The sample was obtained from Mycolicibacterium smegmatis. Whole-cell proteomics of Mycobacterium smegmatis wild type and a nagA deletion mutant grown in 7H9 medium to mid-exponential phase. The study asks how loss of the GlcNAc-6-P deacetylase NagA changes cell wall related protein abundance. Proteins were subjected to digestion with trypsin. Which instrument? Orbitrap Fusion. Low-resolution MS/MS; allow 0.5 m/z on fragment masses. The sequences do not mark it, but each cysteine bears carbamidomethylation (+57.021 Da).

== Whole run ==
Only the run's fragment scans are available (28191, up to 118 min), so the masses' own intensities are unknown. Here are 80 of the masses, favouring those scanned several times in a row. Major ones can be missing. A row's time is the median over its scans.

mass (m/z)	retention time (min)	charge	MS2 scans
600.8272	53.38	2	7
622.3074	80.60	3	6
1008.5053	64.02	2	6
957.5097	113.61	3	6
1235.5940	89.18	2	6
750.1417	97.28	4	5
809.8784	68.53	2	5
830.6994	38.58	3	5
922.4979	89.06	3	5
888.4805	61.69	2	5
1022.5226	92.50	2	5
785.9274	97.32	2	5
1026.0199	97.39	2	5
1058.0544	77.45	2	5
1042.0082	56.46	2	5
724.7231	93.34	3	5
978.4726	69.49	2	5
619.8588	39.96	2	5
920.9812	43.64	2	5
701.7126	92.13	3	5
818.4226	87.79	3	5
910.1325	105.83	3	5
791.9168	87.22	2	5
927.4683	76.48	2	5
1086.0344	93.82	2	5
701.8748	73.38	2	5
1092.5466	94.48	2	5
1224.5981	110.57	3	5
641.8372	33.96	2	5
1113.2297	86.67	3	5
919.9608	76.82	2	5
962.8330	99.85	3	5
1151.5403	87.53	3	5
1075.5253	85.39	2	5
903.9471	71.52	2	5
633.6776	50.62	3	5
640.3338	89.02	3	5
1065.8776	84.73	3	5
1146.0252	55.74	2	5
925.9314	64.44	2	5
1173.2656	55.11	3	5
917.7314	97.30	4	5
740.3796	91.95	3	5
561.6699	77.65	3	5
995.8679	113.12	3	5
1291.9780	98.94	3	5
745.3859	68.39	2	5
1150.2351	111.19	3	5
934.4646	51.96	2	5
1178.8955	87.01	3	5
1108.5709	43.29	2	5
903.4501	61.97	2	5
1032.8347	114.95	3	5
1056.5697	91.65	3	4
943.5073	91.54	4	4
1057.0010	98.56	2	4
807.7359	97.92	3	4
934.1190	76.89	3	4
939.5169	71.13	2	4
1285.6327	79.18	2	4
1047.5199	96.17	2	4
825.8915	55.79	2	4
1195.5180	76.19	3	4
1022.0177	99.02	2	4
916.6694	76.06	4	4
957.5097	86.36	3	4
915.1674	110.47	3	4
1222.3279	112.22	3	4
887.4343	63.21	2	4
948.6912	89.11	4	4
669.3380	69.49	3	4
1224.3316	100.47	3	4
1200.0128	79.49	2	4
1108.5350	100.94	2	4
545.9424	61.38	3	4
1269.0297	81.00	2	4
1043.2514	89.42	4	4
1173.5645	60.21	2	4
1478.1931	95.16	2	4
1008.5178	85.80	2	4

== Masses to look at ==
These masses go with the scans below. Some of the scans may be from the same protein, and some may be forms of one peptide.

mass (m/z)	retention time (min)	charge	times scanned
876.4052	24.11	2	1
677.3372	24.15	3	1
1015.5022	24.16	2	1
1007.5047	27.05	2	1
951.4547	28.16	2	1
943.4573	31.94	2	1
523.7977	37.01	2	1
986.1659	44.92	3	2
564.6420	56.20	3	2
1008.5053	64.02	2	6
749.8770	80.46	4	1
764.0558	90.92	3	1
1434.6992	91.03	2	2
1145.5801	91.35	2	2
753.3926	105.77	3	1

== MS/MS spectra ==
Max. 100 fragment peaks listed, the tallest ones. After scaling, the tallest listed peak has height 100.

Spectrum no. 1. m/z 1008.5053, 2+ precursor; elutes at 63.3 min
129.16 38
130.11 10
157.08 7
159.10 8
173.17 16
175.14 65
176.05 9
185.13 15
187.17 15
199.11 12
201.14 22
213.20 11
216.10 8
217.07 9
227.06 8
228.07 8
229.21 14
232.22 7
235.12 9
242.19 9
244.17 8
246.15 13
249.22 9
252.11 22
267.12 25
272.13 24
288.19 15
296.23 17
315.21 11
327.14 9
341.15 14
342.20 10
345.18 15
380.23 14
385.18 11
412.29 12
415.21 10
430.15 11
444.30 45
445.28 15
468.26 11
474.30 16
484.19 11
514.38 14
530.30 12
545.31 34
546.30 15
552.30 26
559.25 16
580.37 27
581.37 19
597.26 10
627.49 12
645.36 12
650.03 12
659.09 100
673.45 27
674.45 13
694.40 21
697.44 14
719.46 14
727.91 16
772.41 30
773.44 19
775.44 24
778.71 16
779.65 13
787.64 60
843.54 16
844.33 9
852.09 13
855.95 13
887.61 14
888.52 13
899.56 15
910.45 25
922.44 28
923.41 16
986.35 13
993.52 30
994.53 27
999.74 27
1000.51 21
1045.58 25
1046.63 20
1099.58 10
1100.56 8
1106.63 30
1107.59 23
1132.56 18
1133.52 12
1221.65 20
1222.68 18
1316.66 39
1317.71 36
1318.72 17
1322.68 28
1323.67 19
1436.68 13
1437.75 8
Proposed sequence: ISIEHNTDIAFSEDVVAR - 99%
Source protein: Transketolase (tkt, A0QWY0)
Peak labels: y1 (175.14), y2 (246.15), y3 (345.18), y4 (444.30), y5 (559.25), y7 (775.44), y8 (922.44), y9 (993.52), y10 (1106.63), y11 (1221.65), y12 (1322.68), y13 (1436.68), y14++ (787.64), y15++ (852.09), b2 (201.14), b5 (580.37), b6 (694.40), b8 (910.45), y1-H2O (157.08), b3-H2O (296.23), a2 (173.17), a4 (415.21), a5 (552.30), precursor-H2O++ (999.74), y4 iso1 (445.28), y8 iso1 (923.41), y10 iso1 (1107.59), y11 iso1 (1222.68), y12 iso1 (1323.67), y13 iso1 (1437.75)

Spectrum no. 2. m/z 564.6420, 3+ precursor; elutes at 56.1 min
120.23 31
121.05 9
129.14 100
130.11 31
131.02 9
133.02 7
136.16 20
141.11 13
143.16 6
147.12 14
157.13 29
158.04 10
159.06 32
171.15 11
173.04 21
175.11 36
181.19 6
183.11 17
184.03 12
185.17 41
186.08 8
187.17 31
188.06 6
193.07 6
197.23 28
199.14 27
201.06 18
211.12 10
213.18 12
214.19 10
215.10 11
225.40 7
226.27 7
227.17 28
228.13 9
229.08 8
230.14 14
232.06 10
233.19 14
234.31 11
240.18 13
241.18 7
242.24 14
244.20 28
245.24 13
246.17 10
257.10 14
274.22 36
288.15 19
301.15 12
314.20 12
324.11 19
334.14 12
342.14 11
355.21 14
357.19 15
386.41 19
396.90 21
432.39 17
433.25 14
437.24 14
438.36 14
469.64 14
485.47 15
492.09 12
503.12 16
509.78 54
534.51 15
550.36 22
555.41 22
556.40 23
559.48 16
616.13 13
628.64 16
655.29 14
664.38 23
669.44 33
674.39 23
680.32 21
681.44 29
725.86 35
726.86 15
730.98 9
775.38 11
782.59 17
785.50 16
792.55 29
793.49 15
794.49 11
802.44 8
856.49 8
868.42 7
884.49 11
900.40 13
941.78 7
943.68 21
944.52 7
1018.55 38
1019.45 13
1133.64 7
Proposed sequence: KILGFDPEKNFEVR - 99%
Source protein: Transketolase (tkt, A0QWY0)
Peak labels: y1 (175.11), y2 (274.22), y4 (550.36), y5 (664.38), y6 (792.55), y6++ (396.90), y8 (1018.55), y8++ (509.78), y9 (1133.64), y11++ (669.44), y12++ (725.86), y13++ (782.59), b2 (242.24), b3 (355.21), b5 (559.48), b6 (674.39), b7++ (386.41), y1-H2O (157.13), immonium F (120.23), y6 iso1 (793.49), y8 iso1 (1019.45)

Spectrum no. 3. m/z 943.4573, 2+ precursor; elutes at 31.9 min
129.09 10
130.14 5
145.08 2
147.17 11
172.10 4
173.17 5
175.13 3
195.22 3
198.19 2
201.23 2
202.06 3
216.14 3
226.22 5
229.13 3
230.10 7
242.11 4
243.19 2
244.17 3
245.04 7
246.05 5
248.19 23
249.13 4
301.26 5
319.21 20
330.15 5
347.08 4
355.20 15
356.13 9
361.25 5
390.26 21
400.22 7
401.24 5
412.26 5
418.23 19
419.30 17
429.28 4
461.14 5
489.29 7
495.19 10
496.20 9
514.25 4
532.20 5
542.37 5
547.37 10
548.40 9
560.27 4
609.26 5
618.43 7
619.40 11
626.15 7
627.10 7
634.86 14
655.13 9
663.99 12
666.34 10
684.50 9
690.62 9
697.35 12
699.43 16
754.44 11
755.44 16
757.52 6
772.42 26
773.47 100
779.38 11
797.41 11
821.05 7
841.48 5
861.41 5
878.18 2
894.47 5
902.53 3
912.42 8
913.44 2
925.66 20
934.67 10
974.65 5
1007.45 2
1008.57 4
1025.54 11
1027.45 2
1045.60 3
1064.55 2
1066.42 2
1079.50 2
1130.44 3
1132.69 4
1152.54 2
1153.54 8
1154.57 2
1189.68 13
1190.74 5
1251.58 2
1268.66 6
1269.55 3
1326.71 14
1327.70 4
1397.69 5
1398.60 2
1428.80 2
Proposed sequence: MNTGGVHGSALGADEVAATK - 99%
Source protein: Transketolase (tkt, A0QWY0)
Peak labels: y1 (147.17), y2 (248.19), y4 (390.26), y5 (489.29), y6 (618.43), y9 (861.41), y10 (974.65), y11 (1045.60), y12 (1132.69), y13 (1189.68), y14 (1326.71), y14++ (663.99), y18++ (821.05), y19++ (878.18), b3 (347.08), b5 (461.14), b6 (560.27), b7 (697.35), b8 (754.44), b9 (841.48), b10 (912.42), b11 (1025.54), b13 (1153.54), b14 (1268.66), b14++ (634.86), b15 (1397.69), b15++ (699.43), y1-H2O (129.09), y2-H2O (230.10), y3-H2O (301.26), b2-NH3 (229.13), b3-NH3 (330.15), b6-H2O (542.37), b10-H2O (894.47), b11-H2O (1007.45), b11-NH3 (1008.57), b12-H2O (1064.55), b14-NH3 (1251.58), a6 (532.20), y3 or a3 (319.21), precursor-H2O++ (934.67), b10 iso1 (913.44), b13 iso1 (1154.57), y13 iso1 (1190.74), b14 iso1 (1269.55), y14 iso1 (1327.70), b15 iso1 (1398.60)

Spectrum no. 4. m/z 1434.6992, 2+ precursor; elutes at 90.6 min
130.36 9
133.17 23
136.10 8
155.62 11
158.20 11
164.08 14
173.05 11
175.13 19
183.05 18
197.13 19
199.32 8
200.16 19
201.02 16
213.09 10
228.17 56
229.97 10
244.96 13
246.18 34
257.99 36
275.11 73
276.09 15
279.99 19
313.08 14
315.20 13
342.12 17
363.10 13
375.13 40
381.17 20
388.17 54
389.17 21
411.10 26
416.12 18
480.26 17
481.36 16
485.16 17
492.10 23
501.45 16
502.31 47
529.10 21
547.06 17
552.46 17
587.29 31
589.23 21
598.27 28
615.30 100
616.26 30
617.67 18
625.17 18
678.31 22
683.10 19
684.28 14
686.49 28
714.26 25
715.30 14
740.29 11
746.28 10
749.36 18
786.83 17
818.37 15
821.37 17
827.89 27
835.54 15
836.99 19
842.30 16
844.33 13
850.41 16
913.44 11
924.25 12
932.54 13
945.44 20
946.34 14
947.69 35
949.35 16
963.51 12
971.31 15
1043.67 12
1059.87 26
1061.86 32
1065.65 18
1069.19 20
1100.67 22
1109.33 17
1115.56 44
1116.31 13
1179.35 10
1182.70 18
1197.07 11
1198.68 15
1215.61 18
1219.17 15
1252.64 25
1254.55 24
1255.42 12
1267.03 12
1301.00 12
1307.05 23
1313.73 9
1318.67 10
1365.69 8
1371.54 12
Proposed sequence: AYGWHVQEVQGGENVVGIEQALEEAR - 99%
Source protein: Transketolase (tkt, A0QWY0)
Peak labels: y1 (175.13), y2 (246.18), y3 (375.13), y8 (945.44), y10 (1115.56), y12 (1313.73), b5 (615.30), b6 (714.26), b7 (842.30), b8 (971.31), b10 (1198.68), y2-H2O (228.17), a5 (587.29), immonium Y (136.10), b5 iso1 (616.26), b6 iso1 (715.30), y8 iso1 (946.34)

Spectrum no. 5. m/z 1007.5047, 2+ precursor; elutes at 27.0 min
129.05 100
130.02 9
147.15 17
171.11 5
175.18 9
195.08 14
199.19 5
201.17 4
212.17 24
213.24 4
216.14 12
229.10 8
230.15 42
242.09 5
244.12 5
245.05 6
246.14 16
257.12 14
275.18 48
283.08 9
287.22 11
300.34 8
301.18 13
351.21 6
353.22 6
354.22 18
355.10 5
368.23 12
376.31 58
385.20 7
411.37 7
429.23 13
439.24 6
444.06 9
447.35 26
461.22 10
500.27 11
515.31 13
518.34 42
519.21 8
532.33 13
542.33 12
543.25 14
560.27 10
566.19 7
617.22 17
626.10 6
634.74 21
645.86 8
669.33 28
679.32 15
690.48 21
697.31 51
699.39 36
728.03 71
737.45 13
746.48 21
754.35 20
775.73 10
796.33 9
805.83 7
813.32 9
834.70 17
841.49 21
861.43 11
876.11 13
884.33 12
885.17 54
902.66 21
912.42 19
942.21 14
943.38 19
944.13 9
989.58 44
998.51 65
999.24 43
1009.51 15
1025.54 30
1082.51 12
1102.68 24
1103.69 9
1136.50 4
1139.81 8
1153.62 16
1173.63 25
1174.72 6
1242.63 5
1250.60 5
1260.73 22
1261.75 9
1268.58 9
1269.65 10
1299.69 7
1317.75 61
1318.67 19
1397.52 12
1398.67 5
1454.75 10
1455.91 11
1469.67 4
Against scan 3, this peptide measures about 128.09 Da heavier. Shared peaks include that scan's b9, b10, b11, b13, b14, b15, b15++ and y1. Moved by the same mass: scan 3's y2 to 376.31 (y3 here), y4 to 518.34 (y5 here), y6 to 746.48 (y7 here), y9 to 989.58 (y10 here), y10 to 1102.68 (y11 here).
Proposed sequence: MNTGGVHGSALGADEVAATKK - 99%
Source protein: Transketolase (tkt, A0QWY0)
Peak labels: y1 (147.15), y2 (275.18), y3 (376.31), y4 (447.35), y5 (518.34), y7 (746.48), y8 (861.43), y10 (989.58), y11 (1102.68), y12 (1173.63), y13 (1260.73), y14 (1317.75), y15 (1454.75), y15++ (728.03), y17++ (805.83), y18++ (834.70), y19++ (885.17), y20++ (942.21), b2 (246.14), b5 (461.22), b6 (560.27), b7 (697.31), b8 (754.35), b9 (841.49), b10 (912.42), b11 (1025.54), b12 (1082.51), b13 (1153.62), b14 (1268.58), b15 (1397.52), b15++ (699.39), y1-H2O (129.05), y13-H2O (1242.63), y14-H2O (1299.69), b2-NH3 (229.10), b6-H2O (542.33), b6-NH3 (543.25), b7-H2O (679.32), b13-NH3 (1136.50), b14-H2O (1250.60), a6 (532.33), a7 (669.33), a9 (813.32), precursor-H2O++ (998.51), y5 iso1 (519.21), y11 iso1 (1103.69), y12 iso1 (1174.72), y13 iso1 (1261.75), y14 iso1 (1318.67), b15 iso1 (1398.67), y15 iso1 (1455.91)

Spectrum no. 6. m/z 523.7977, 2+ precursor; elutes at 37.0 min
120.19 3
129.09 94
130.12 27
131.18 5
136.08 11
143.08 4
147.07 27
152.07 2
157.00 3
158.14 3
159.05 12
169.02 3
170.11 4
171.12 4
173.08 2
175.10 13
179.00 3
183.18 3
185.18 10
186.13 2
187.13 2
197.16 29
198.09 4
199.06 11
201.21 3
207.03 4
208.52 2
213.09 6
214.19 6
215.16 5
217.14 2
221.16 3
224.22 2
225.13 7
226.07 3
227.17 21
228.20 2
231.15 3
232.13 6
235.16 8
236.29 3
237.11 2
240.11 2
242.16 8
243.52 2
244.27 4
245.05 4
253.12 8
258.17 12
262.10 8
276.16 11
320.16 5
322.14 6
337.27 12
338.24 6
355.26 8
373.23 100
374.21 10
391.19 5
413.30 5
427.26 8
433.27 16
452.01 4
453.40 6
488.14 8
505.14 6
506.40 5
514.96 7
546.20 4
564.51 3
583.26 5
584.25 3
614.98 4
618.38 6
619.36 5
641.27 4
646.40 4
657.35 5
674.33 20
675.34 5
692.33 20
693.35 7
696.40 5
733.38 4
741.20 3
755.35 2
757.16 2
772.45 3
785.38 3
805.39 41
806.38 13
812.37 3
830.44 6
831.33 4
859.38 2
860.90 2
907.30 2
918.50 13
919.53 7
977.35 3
Against scan 2, the neutral mass is about 645.32 Da lighter. The peaks in common include scan 2's b2, b3 and b6. Moved by the same mass: that scan's y6 to 147.07 (y1 here), y8 to 373.23 (y3 here), y9 to 488.14 (y4 here).
Proposed sequence: KILGFDPEK - 99%
Source protein: Transketolase (tkt, A0QWY0)
Peak labels: y1 (147.07), y2 (276.16), y3 (373.23), y4 (488.14), y6 (692.33), y7 (805.39), y8 (918.50), b2 (242.16), b3 (355.26), b6 (674.33), y1-H2O (129.09), y2-H2O (258.17), b2-H2O (224.22), b2-NH3 (225.13), b3-H2O (337.27), b6-NH3 (657.35), a6 (646.40), y3 iso1 (374.21), y6 iso1 (693.35), y7 iso1 (806.38), y8 iso1 (919.53)

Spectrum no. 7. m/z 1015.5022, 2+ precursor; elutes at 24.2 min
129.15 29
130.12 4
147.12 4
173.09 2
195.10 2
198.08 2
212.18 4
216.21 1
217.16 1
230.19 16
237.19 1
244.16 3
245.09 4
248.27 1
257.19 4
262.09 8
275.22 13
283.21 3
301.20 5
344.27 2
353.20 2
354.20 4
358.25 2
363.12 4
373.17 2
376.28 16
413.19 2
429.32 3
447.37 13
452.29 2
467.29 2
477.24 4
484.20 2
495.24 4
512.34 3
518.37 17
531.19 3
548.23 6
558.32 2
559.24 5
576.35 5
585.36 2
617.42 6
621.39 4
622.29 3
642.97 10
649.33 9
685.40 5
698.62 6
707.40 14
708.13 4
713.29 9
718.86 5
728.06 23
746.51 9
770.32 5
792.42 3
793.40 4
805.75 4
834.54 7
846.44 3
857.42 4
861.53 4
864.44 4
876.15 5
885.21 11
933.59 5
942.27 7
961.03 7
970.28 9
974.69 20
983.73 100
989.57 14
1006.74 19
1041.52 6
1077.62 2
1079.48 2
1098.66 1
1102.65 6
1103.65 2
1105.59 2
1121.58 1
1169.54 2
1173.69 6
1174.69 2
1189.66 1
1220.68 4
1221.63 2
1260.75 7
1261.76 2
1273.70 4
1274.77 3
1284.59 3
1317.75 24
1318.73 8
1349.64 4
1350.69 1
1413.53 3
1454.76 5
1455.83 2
Relative to scan 5, this peptide measures about 16.00 Da heavier. Shared peaks include that scan's y11, y12, y13, y14, y15, y15++, y18++ and y19++. Moved by the same mass: that scan's b2 to 262.09, b5 to 477.24, b6 to 576.35, b7 to 713.29, b8 to 770.32.
Proposed sequence: M(+15.99)NTGGVHGSALGADEVAATKK - 99%
Source protein: Transketolase (tkt, A0QWY0)
Peak labels: y1 (147.12), y2 (275.22), y3 (376.28), y4 (447.37), y5 (518.37), y6 (617.42), y7 (746.51), y8 (861.53), y10 (989.57), y11 (1102.65), y12 (1173.69), y13 (1260.75), y14 (1317.75), y15 (1454.76), y15++ (728.06), y18++ (834.54), y19++ (885.21), b2 (262.09), b3 (363.12), b5 (477.24), b6 (576.35), b7 (713.29), b8 (770.32), b9 (857.42), b11 (1041.52), b13 (1169.54), b14 (1284.59), b14++ (642.97), b15 (1413.53), b15++ (707.40), y1-H2O (129.15), y2-H2O (257.19), y4-H2O (429.32), b2-H2O (244.16), b2-NH3 (245.09), b6-H2O (558.32), b6-NH3 (559.24), a6 (548.23), a7 (685.40), precursor-H2O++ (1006.74), y11 iso1 (1103.65), y12 iso1 (1174.69), y13 iso1 (1261.76), y14 iso1 (1318.73), y15 iso1 (1455.83)

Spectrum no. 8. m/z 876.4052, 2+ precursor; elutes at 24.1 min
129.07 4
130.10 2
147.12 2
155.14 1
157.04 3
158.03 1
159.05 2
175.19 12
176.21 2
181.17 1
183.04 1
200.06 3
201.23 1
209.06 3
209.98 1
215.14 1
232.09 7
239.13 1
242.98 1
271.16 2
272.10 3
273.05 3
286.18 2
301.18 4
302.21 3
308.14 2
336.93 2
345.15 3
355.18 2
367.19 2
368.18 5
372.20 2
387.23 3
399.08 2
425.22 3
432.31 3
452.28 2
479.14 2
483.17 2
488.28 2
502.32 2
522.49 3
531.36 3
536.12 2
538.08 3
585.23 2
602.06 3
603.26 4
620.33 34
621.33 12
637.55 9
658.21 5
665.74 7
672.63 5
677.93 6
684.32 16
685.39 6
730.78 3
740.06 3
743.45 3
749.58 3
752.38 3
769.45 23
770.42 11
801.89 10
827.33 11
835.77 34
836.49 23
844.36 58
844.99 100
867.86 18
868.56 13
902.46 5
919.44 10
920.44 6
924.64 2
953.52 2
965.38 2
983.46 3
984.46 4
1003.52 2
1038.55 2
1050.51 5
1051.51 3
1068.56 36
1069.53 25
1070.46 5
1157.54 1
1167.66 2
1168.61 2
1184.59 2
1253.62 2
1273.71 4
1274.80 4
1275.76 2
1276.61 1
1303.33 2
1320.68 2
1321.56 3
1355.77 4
Proposed sequence: QM(+15.99)RHDPSDTHWLGR - 99%
Source protein: Transketolase (tkt, A0QWY0)
Peak labels: y1 (175.19), y2 (232.09), y3 (345.15), y4 (531.36), y6 (769.45), y9 (1068.56), y11 (1320.68), b3 (432.31), b5 (684.32), b8 (983.46), y1-H2O (157.04), y6-NH3 (752.38), y8-H2O (953.52), y9-H2O (1050.51), b5 iso1 (685.39), y6 iso1 (770.42), y9 iso1 (1069.53)

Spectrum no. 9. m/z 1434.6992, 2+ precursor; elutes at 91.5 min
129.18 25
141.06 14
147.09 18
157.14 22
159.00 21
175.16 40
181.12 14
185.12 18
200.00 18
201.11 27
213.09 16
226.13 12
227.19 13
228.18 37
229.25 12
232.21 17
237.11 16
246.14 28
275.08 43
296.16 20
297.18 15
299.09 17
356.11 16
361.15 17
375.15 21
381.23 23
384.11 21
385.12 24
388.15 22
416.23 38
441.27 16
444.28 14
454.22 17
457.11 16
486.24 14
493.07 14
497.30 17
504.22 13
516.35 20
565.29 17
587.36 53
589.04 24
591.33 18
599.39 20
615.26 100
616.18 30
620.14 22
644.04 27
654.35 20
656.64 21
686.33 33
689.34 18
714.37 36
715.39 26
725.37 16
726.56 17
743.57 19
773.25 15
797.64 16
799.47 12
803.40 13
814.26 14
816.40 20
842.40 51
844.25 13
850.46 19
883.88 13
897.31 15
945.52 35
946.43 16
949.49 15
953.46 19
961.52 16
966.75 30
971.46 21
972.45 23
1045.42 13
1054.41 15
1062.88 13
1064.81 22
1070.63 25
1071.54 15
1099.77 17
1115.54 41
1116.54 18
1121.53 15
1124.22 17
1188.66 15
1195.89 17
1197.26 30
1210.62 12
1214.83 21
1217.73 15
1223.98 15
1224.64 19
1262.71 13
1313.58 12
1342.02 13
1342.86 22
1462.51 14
The same precursor as scan 4. Shared peaks include that scan's b7, b8, y1, y2, y3, y8, y10 and y12.
Proposed sequence: AYGWHVQEVQGGENVVGIEQALEEAR - 99%
Source protein: Transketolase (tkt, A0QWY0)
Peak labels: y1 (175.16), y2 (246.14), y3 (375.15), y4 (504.22), y7 (816.40), y8 (945.52), y10 (1115.54), y12 (1313.58), y18++ (949.49), b5 (615.26), b6 (714.37), b7 (842.40), b8 (971.46), b9 (1070.63), y1-H2O (157.14), y2-H2O (228.18), y4-H2O (486.24), b8-H2O (953.46), a5 (587.36), a6 (686.33), immonium W (159.00), b5 iso1 (616.18), y8 iso1 (946.43), b9 iso1 (1071.54), y10 iso1 (1116.54)

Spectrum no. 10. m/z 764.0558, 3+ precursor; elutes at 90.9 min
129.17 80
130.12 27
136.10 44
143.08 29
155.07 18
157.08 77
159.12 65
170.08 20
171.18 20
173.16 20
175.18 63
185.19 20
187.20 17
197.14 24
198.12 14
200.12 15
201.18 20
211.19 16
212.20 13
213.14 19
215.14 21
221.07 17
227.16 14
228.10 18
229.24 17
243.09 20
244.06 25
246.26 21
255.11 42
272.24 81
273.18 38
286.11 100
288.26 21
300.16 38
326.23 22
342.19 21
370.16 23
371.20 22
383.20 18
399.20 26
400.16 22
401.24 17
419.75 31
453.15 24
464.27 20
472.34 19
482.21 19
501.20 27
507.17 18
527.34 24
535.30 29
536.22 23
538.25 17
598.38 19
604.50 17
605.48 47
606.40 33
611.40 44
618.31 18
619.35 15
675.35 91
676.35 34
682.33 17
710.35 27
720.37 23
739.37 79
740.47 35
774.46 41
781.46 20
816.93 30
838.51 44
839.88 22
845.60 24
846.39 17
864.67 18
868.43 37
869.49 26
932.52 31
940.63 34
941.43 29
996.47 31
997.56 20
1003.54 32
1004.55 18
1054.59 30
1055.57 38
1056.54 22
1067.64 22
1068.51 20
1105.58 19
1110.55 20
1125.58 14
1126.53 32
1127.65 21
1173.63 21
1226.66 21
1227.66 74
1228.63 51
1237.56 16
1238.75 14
Proposed sequence: GVEITTGPLGQGLASAVGM(+15.99)AM(+15.99)AAR - 99%
Source protein: Transketolase (tkt, A0QWY0)
Peak labels: y1 (175.18), y2 (246.26), y3++ (159.12), y4 (464.27), y5 (535.30), y6 (682.33), y7 (739.37), y7++ (370.16), y8 (838.51), y8++ (419.75), y10 (996.47), y13 (1237.56), y17++ (816.93), y18++ (845.60), b2 (157.08), b3 (286.11), b4 (399.20), b9 (868.43), b12 (1110.55), a2 (129.17), a5 (472.34), y22++ or y11 (1067.64), y7 iso1 (740.47), b9 iso1 (869.49), y10 iso1 (997.56), y13 iso1 (1238.75)

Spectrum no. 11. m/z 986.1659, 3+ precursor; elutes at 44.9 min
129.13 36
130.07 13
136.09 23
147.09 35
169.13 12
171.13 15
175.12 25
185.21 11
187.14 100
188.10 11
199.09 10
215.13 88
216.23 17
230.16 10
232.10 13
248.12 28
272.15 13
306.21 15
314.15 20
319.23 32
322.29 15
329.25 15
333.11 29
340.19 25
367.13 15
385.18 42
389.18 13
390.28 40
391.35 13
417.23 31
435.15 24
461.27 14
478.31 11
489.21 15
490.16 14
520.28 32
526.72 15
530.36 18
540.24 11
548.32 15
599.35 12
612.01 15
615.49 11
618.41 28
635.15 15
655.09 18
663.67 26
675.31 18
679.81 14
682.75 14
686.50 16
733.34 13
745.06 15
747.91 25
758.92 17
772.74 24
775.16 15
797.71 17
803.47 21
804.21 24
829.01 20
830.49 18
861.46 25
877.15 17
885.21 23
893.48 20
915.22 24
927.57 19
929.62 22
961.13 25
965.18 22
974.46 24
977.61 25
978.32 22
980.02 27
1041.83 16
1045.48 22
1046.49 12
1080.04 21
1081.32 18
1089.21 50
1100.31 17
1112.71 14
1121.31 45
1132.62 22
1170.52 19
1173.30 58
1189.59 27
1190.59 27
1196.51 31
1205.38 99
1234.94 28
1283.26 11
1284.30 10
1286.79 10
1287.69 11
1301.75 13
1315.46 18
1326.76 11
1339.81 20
Relative to scan 3, the neutral mass is about 1070.58 Da heavier. Shared peaks include scan 3's y5, y6, y9, y10, y11, y12, y13 and y14. Shifted by that mass, divided by the ion's charge: scan 3's b14++ to 1170.52 (b24++ here).
Proposed sequence: TIIGYPAPNKM(+15.99)NTGGVHGSALGADEVAATK - 99%
Source protein: Transketolase (tkt, A0QWY0)
Peak labels: y1 (147.09), y2 (248.12), y3 (319.23), y4 (390.28), y5 (489.21), y6 (618.41), y7 (733.34), y9 (861.46), y10 (974.46), y11 (1045.48), y12 (1132.62), y13 (1189.59), y14 (1326.76), y23++ (1121.31), y25++ (1205.38), y26++ (1286.79), b2 (215.13), b4 (385.18), b5 (548.32), b9 (927.57), b23++ (1112.71), b24++ (1170.52), y1-H2O (129.13), y2-H2O (230.16), a2 (187.14), a5 (520.28), immonium Y (136.09), y4 iso1 (391.35), y11 iso1 (1046.49)

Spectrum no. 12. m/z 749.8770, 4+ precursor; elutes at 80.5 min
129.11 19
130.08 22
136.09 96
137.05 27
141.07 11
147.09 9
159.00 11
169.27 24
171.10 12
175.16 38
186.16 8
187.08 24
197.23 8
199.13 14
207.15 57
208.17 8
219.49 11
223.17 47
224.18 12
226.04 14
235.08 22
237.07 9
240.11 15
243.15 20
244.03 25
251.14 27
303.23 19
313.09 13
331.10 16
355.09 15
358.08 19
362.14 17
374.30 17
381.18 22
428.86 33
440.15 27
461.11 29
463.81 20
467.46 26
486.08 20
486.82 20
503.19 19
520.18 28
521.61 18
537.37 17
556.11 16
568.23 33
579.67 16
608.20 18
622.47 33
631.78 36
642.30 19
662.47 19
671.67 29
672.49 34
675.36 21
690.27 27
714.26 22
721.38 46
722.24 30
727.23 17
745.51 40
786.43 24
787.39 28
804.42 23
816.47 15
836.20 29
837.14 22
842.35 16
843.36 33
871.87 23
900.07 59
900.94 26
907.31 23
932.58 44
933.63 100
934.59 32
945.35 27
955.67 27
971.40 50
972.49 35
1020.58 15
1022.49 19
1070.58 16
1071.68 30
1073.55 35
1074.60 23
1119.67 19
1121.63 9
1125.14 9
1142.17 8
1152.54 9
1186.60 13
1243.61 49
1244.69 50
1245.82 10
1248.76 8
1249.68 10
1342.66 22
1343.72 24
Against scan 4, the neutral mass is about 128.10 Da heavier. Recurring here: that scan's b6, b7 and b8. Shifted by that mass: scan 4's y1 to 303.23 (y2 here), y2 to 374.30 (y3 here), y3 to 503.19 (y4 here), y8 to 1073.55 (y9 here), y10 to 1243.61 (y11 here).
Proposed sequence: AYGWHVQEVQGGENVVGIEQALEEARK - 99%
Source protein: Transketolase (tkt, A0QWY0)
Peak labels: y1 (147.09), y2 (303.23), y3 (374.30), y4 (503.19), y7 (816.47), y9 (1073.55), y9++ (537.37), y10 (1186.60), y11 (1243.61), y11++ (622.47), y12 (1342.66), y15++ (843.36), y17++ (900.07), y21++ (1142.17), b2 (235.08), b6 (714.26), b7 (842.35), b8 (971.40), b9 (1070.58), y1-H2O (129.11), y1-NH3 (130.08), a2 (207.15), y13++ or b13++ (721.38), immonium Y (136.09), immonium W (159.00), b8 iso1 (972.49), y9 iso1 (1074.60)

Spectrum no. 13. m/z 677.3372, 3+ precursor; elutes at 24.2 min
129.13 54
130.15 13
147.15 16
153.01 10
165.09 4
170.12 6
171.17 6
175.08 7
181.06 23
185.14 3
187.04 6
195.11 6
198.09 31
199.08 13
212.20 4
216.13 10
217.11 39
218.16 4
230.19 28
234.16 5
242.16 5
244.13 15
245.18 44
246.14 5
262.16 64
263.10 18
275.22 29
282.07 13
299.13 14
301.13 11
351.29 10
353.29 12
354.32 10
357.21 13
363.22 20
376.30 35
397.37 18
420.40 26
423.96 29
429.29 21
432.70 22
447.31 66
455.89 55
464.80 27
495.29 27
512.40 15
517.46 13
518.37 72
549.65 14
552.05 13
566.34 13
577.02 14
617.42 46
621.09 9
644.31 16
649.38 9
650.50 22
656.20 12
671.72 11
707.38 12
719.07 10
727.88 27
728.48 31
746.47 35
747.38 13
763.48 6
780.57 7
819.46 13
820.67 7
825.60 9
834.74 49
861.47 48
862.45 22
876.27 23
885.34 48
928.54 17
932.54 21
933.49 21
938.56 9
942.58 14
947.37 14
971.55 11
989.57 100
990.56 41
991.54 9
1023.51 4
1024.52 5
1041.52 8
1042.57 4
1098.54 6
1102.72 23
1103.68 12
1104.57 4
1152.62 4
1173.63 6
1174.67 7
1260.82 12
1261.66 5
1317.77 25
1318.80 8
Same neutral mass as scan 7, at another charge and at about the same time. Recurring here: that scan's y10, y11, y12, y13, y14, y15++, y18++ and y19++.
Proposed sequence: M(+15.99)NTGGVHGSALGADEVAATKK - 99%
Source protein: Transketolase (tkt, A0QWY0)
Peak labels: y1 (147.15), y2 (275.22), y3 (376.30), y4 (447.31), y5 (518.37), y6 (617.42), y7 (746.47), y8 (861.47), y9 (932.54), y10 (989.57), y10++ (495.29), y11 (1102.72), y11++ (552.05), y12 (1173.63), y13 (1260.82), y14 (1317.77), y15++ (727.88), y18++ (834.74), y19++ (885.34), b2 (262.16), b3 (363.22), b7++ (357.21), b10 (928.54), b10++ (464.80), b11 (1041.52), b12 (1098.54), b12++ (549.65), b15++ (707.38), y1-H2O (129.13), y10-H2O (971.55), y14-H2O++ (650.50), y15-H2O++ (719.07), y18-H2O++ (825.60), b2-H2O (244.13), b10-H2O++ (455.89), b11-H2O (1023.51), b11-NH3 (1024.52), b11-H2O++ (512.40), b13-NH3 (1152.62), a2 (234.16), y4-H2O or b9++ (429.29), precursor-H2O+++ (671.72), y7 iso1 (747.38), y8 iso1 (862.45), y10 iso1 (990.56), b11 iso1 (1042.57), y11 iso1 (1103.68), y13 iso1 (1261.66), y14 iso1 (1318.80)

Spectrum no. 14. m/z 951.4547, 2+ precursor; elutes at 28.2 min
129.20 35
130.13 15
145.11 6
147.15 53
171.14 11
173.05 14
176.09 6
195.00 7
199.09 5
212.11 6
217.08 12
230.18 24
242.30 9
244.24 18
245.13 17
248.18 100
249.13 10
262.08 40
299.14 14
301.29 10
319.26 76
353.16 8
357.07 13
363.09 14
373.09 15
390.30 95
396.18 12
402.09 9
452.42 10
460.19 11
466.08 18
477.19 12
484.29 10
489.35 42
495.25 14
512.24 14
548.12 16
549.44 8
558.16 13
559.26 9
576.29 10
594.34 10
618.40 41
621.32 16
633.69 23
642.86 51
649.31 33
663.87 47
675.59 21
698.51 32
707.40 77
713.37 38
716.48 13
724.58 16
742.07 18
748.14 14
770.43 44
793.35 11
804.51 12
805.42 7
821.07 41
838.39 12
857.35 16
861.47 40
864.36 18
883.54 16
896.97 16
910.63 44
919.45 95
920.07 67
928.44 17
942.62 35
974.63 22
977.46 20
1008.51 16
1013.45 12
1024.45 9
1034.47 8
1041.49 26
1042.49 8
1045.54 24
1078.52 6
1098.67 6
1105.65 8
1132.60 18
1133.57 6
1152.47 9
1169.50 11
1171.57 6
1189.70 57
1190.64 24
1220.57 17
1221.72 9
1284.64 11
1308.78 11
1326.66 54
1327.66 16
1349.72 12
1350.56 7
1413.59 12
Compared with scan 3, this peptide measures about 15.99 Da heavier. Recurring here: that scan's y9, y10, y11, y12, y13, y14, y14++ and y18++. Moved by the same mass: scan 3's b3 to 363.09, b5 to 477.19, b6 to 576.29, b7 to 713.37, b9 to 857.35.
Proposed sequence: M(+15.99)NTGGVHGSALGADEVAATK - 98%
Source protein: Transketolase (tkt, A0QWY0)
Peak labels: y1 (147.15), y2 (248.18), y3 (319.26), y4 (390.30), y5 (489.35), y6 (618.40), y8 (804.51), y9 (861.47), y10 (974.63), y11 (1045.54), y12 (1132.60), y13 (1189.70), y14 (1326.66), y14++ (663.87), y16++ (742.07), y18++ (821.07), b2 (262.08), b3 (363.09), b5 (477.19), b6 (576.29), b7 (713.37), b9 (857.35), b10 (928.44), b11 (1041.49), b12 (1098.67), b13 (1169.50), b14 (1284.64), b14++ (642.86), b15 (1413.59), b15++ (707.40), y1-H2O (129.20), y2-H2O (230.18), y13-H2O (1171.57), b5-NH3 (460.19), b11-NH3 (1024.45), b13-NH3 (1152.47), b8 or y17++ (770.43), precursor-H2O++ (942.62), y8 iso1 (805.42), b11 iso1 (1042.49), y12 iso1 (1133.57), y13 iso1 (1190.64), y14 iso1 (1327.66)

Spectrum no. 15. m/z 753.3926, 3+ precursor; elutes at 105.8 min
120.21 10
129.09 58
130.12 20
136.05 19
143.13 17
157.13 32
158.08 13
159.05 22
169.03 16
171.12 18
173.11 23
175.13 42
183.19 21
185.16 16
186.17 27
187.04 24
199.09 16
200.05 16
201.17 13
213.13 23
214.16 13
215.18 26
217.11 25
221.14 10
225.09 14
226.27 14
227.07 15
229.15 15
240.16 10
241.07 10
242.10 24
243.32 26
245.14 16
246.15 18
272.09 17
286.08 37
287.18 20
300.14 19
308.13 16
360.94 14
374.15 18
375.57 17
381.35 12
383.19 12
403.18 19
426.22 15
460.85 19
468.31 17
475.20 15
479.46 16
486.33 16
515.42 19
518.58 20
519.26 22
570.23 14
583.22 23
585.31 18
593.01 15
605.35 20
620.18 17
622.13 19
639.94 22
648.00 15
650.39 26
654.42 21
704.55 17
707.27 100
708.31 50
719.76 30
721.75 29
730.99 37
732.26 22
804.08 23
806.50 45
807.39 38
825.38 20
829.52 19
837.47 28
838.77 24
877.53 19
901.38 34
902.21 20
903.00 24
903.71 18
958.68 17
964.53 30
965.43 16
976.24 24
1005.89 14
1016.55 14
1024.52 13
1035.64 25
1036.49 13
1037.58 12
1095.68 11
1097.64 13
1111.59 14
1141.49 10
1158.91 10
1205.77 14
Compared with scan 10, this peptide measures about 31.99 Da lighter. Shared peaks include that scan's b2, b3, y1 and y2. Moved by the same mass, divided by the ion's charge: that scan's y6 to 650.39, y7 to 707.27, y8 to 806.50, y10 to 964.53, y18++ to 829.52.
Proposed sequence: GVEITTGPLGQGLASAVGMAMAAR - 99%
Source protein: Transketolase (tkt, A0QWY0)
Peak labels: y1 (175.13), y2 (246.15), y5 (519.26), y6 (650.39), y7 (707.27), y8 (806.50), y9 (877.53), y10 (964.53), y11 (1035.64), y18++ (829.52), b2 (157.13), b3 (286.08), b14++ (648.00), y2-NH3 (229.15), a2 (129.09), y7 iso1 (708.31), y10 iso1 (965.43), y11 iso1 (1036.49)

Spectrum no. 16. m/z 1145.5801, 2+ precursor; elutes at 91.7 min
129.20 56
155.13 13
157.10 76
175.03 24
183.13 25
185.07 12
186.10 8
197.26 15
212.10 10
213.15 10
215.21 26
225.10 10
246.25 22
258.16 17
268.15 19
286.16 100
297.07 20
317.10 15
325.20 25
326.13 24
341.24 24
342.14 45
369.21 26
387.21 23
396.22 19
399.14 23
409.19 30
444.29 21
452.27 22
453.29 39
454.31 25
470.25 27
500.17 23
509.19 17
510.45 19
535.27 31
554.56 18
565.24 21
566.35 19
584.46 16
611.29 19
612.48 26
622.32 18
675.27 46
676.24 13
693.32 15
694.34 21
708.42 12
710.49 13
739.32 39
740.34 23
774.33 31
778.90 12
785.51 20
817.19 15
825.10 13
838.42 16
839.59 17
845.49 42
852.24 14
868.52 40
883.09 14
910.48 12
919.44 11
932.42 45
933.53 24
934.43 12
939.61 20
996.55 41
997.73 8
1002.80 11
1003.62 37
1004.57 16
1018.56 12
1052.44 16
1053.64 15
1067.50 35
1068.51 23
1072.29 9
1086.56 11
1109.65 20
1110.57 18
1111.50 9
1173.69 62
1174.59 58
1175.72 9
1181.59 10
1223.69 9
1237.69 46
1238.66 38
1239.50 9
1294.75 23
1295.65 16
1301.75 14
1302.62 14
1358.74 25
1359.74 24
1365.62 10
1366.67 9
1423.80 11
Same neutral mass as scan 10, in a different charge state. Shared peaks include that scan's y1, y2, y5, y7, y8, y10, y13 and y18++.
Proposed sequence: GVEITTGPLGQGLASAVGM(+15.99)AM(+15.99)AAR - 99%
Source protein: Transketolase (tkt, A0QWY0)
Peak labels: y1 (175.03), y2 (246.25), y3 (317.10), y5 (535.27), y7 (739.32), y8 (838.42), y10 (996.55), y11 (1067.50), y13 (1237.69), y14 (1365.62), y18++ (845.49), b2 (157.10), b3 (286.16), b4 (399.14), b5 (500.17), b9 (868.52), b13 (1223.69), b14 (1294.75), b3-H2O (268.15), a2 (129.20), a3 (258.16), y7 iso1 (740.34), y10 iso1 (997.73), y11 iso1 (1068.51), y13 iso1 (1238.66), b14 iso1 (1295.65), y14 iso1 (1366.67)

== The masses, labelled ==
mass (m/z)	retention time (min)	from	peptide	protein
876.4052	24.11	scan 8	QM(+15.99)RHDPSDTHWLGR	tkt
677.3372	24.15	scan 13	M(+15.99)NTGGVHGSALGADEVAATKK	tkt
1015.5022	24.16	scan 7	M(+15.99)NTGGVHGSALGADEVAATKK	tkt
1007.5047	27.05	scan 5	MNTGGVHGSALGADEVAATKK	tkt
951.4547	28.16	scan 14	M(+15.99)NTGGVHGSALGADEVAATK	tkt
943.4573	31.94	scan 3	MNTGGVHGSALGADEVAATK	tkt
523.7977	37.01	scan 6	KILGFDPEK	tkt
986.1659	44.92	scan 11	TIIGYPAPNKM(+15.99)NTGGVHGSALGADEVAATK	tkt
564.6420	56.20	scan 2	KILGFDPEKNFEVR	tkt
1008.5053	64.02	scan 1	ISIEHNTDIAFSEDVVAR	tkt
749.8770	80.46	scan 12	AYGWHVQEVQGGENVVGIEQALEEARK	tkt
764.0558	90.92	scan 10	GVEITTGPLGQGLASAVGM(+15.99)AM(+15.99)AAR	tkt
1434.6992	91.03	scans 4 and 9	AYGWHVQEVQGGENVVGIEQALEEAR	tkt
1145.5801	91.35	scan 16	GVEITTGPLGQGLASAVGM(+15.99)AM(+15.99)AAR	tkt
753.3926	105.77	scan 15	GVEITTGPLGQGLASAVGMAMAAR	tkt

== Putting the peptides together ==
- Scans 1, 2, 3, 4, 5, 6, 7, 8, 9, 10, 11, 12, 13, 14, 15 and 16: 10 peptides of Transketolase (tkt, A0QWY0). These scans cover residues 63-76, 127-150, 209-226, 229-255 and 267-310 of its 696 residues.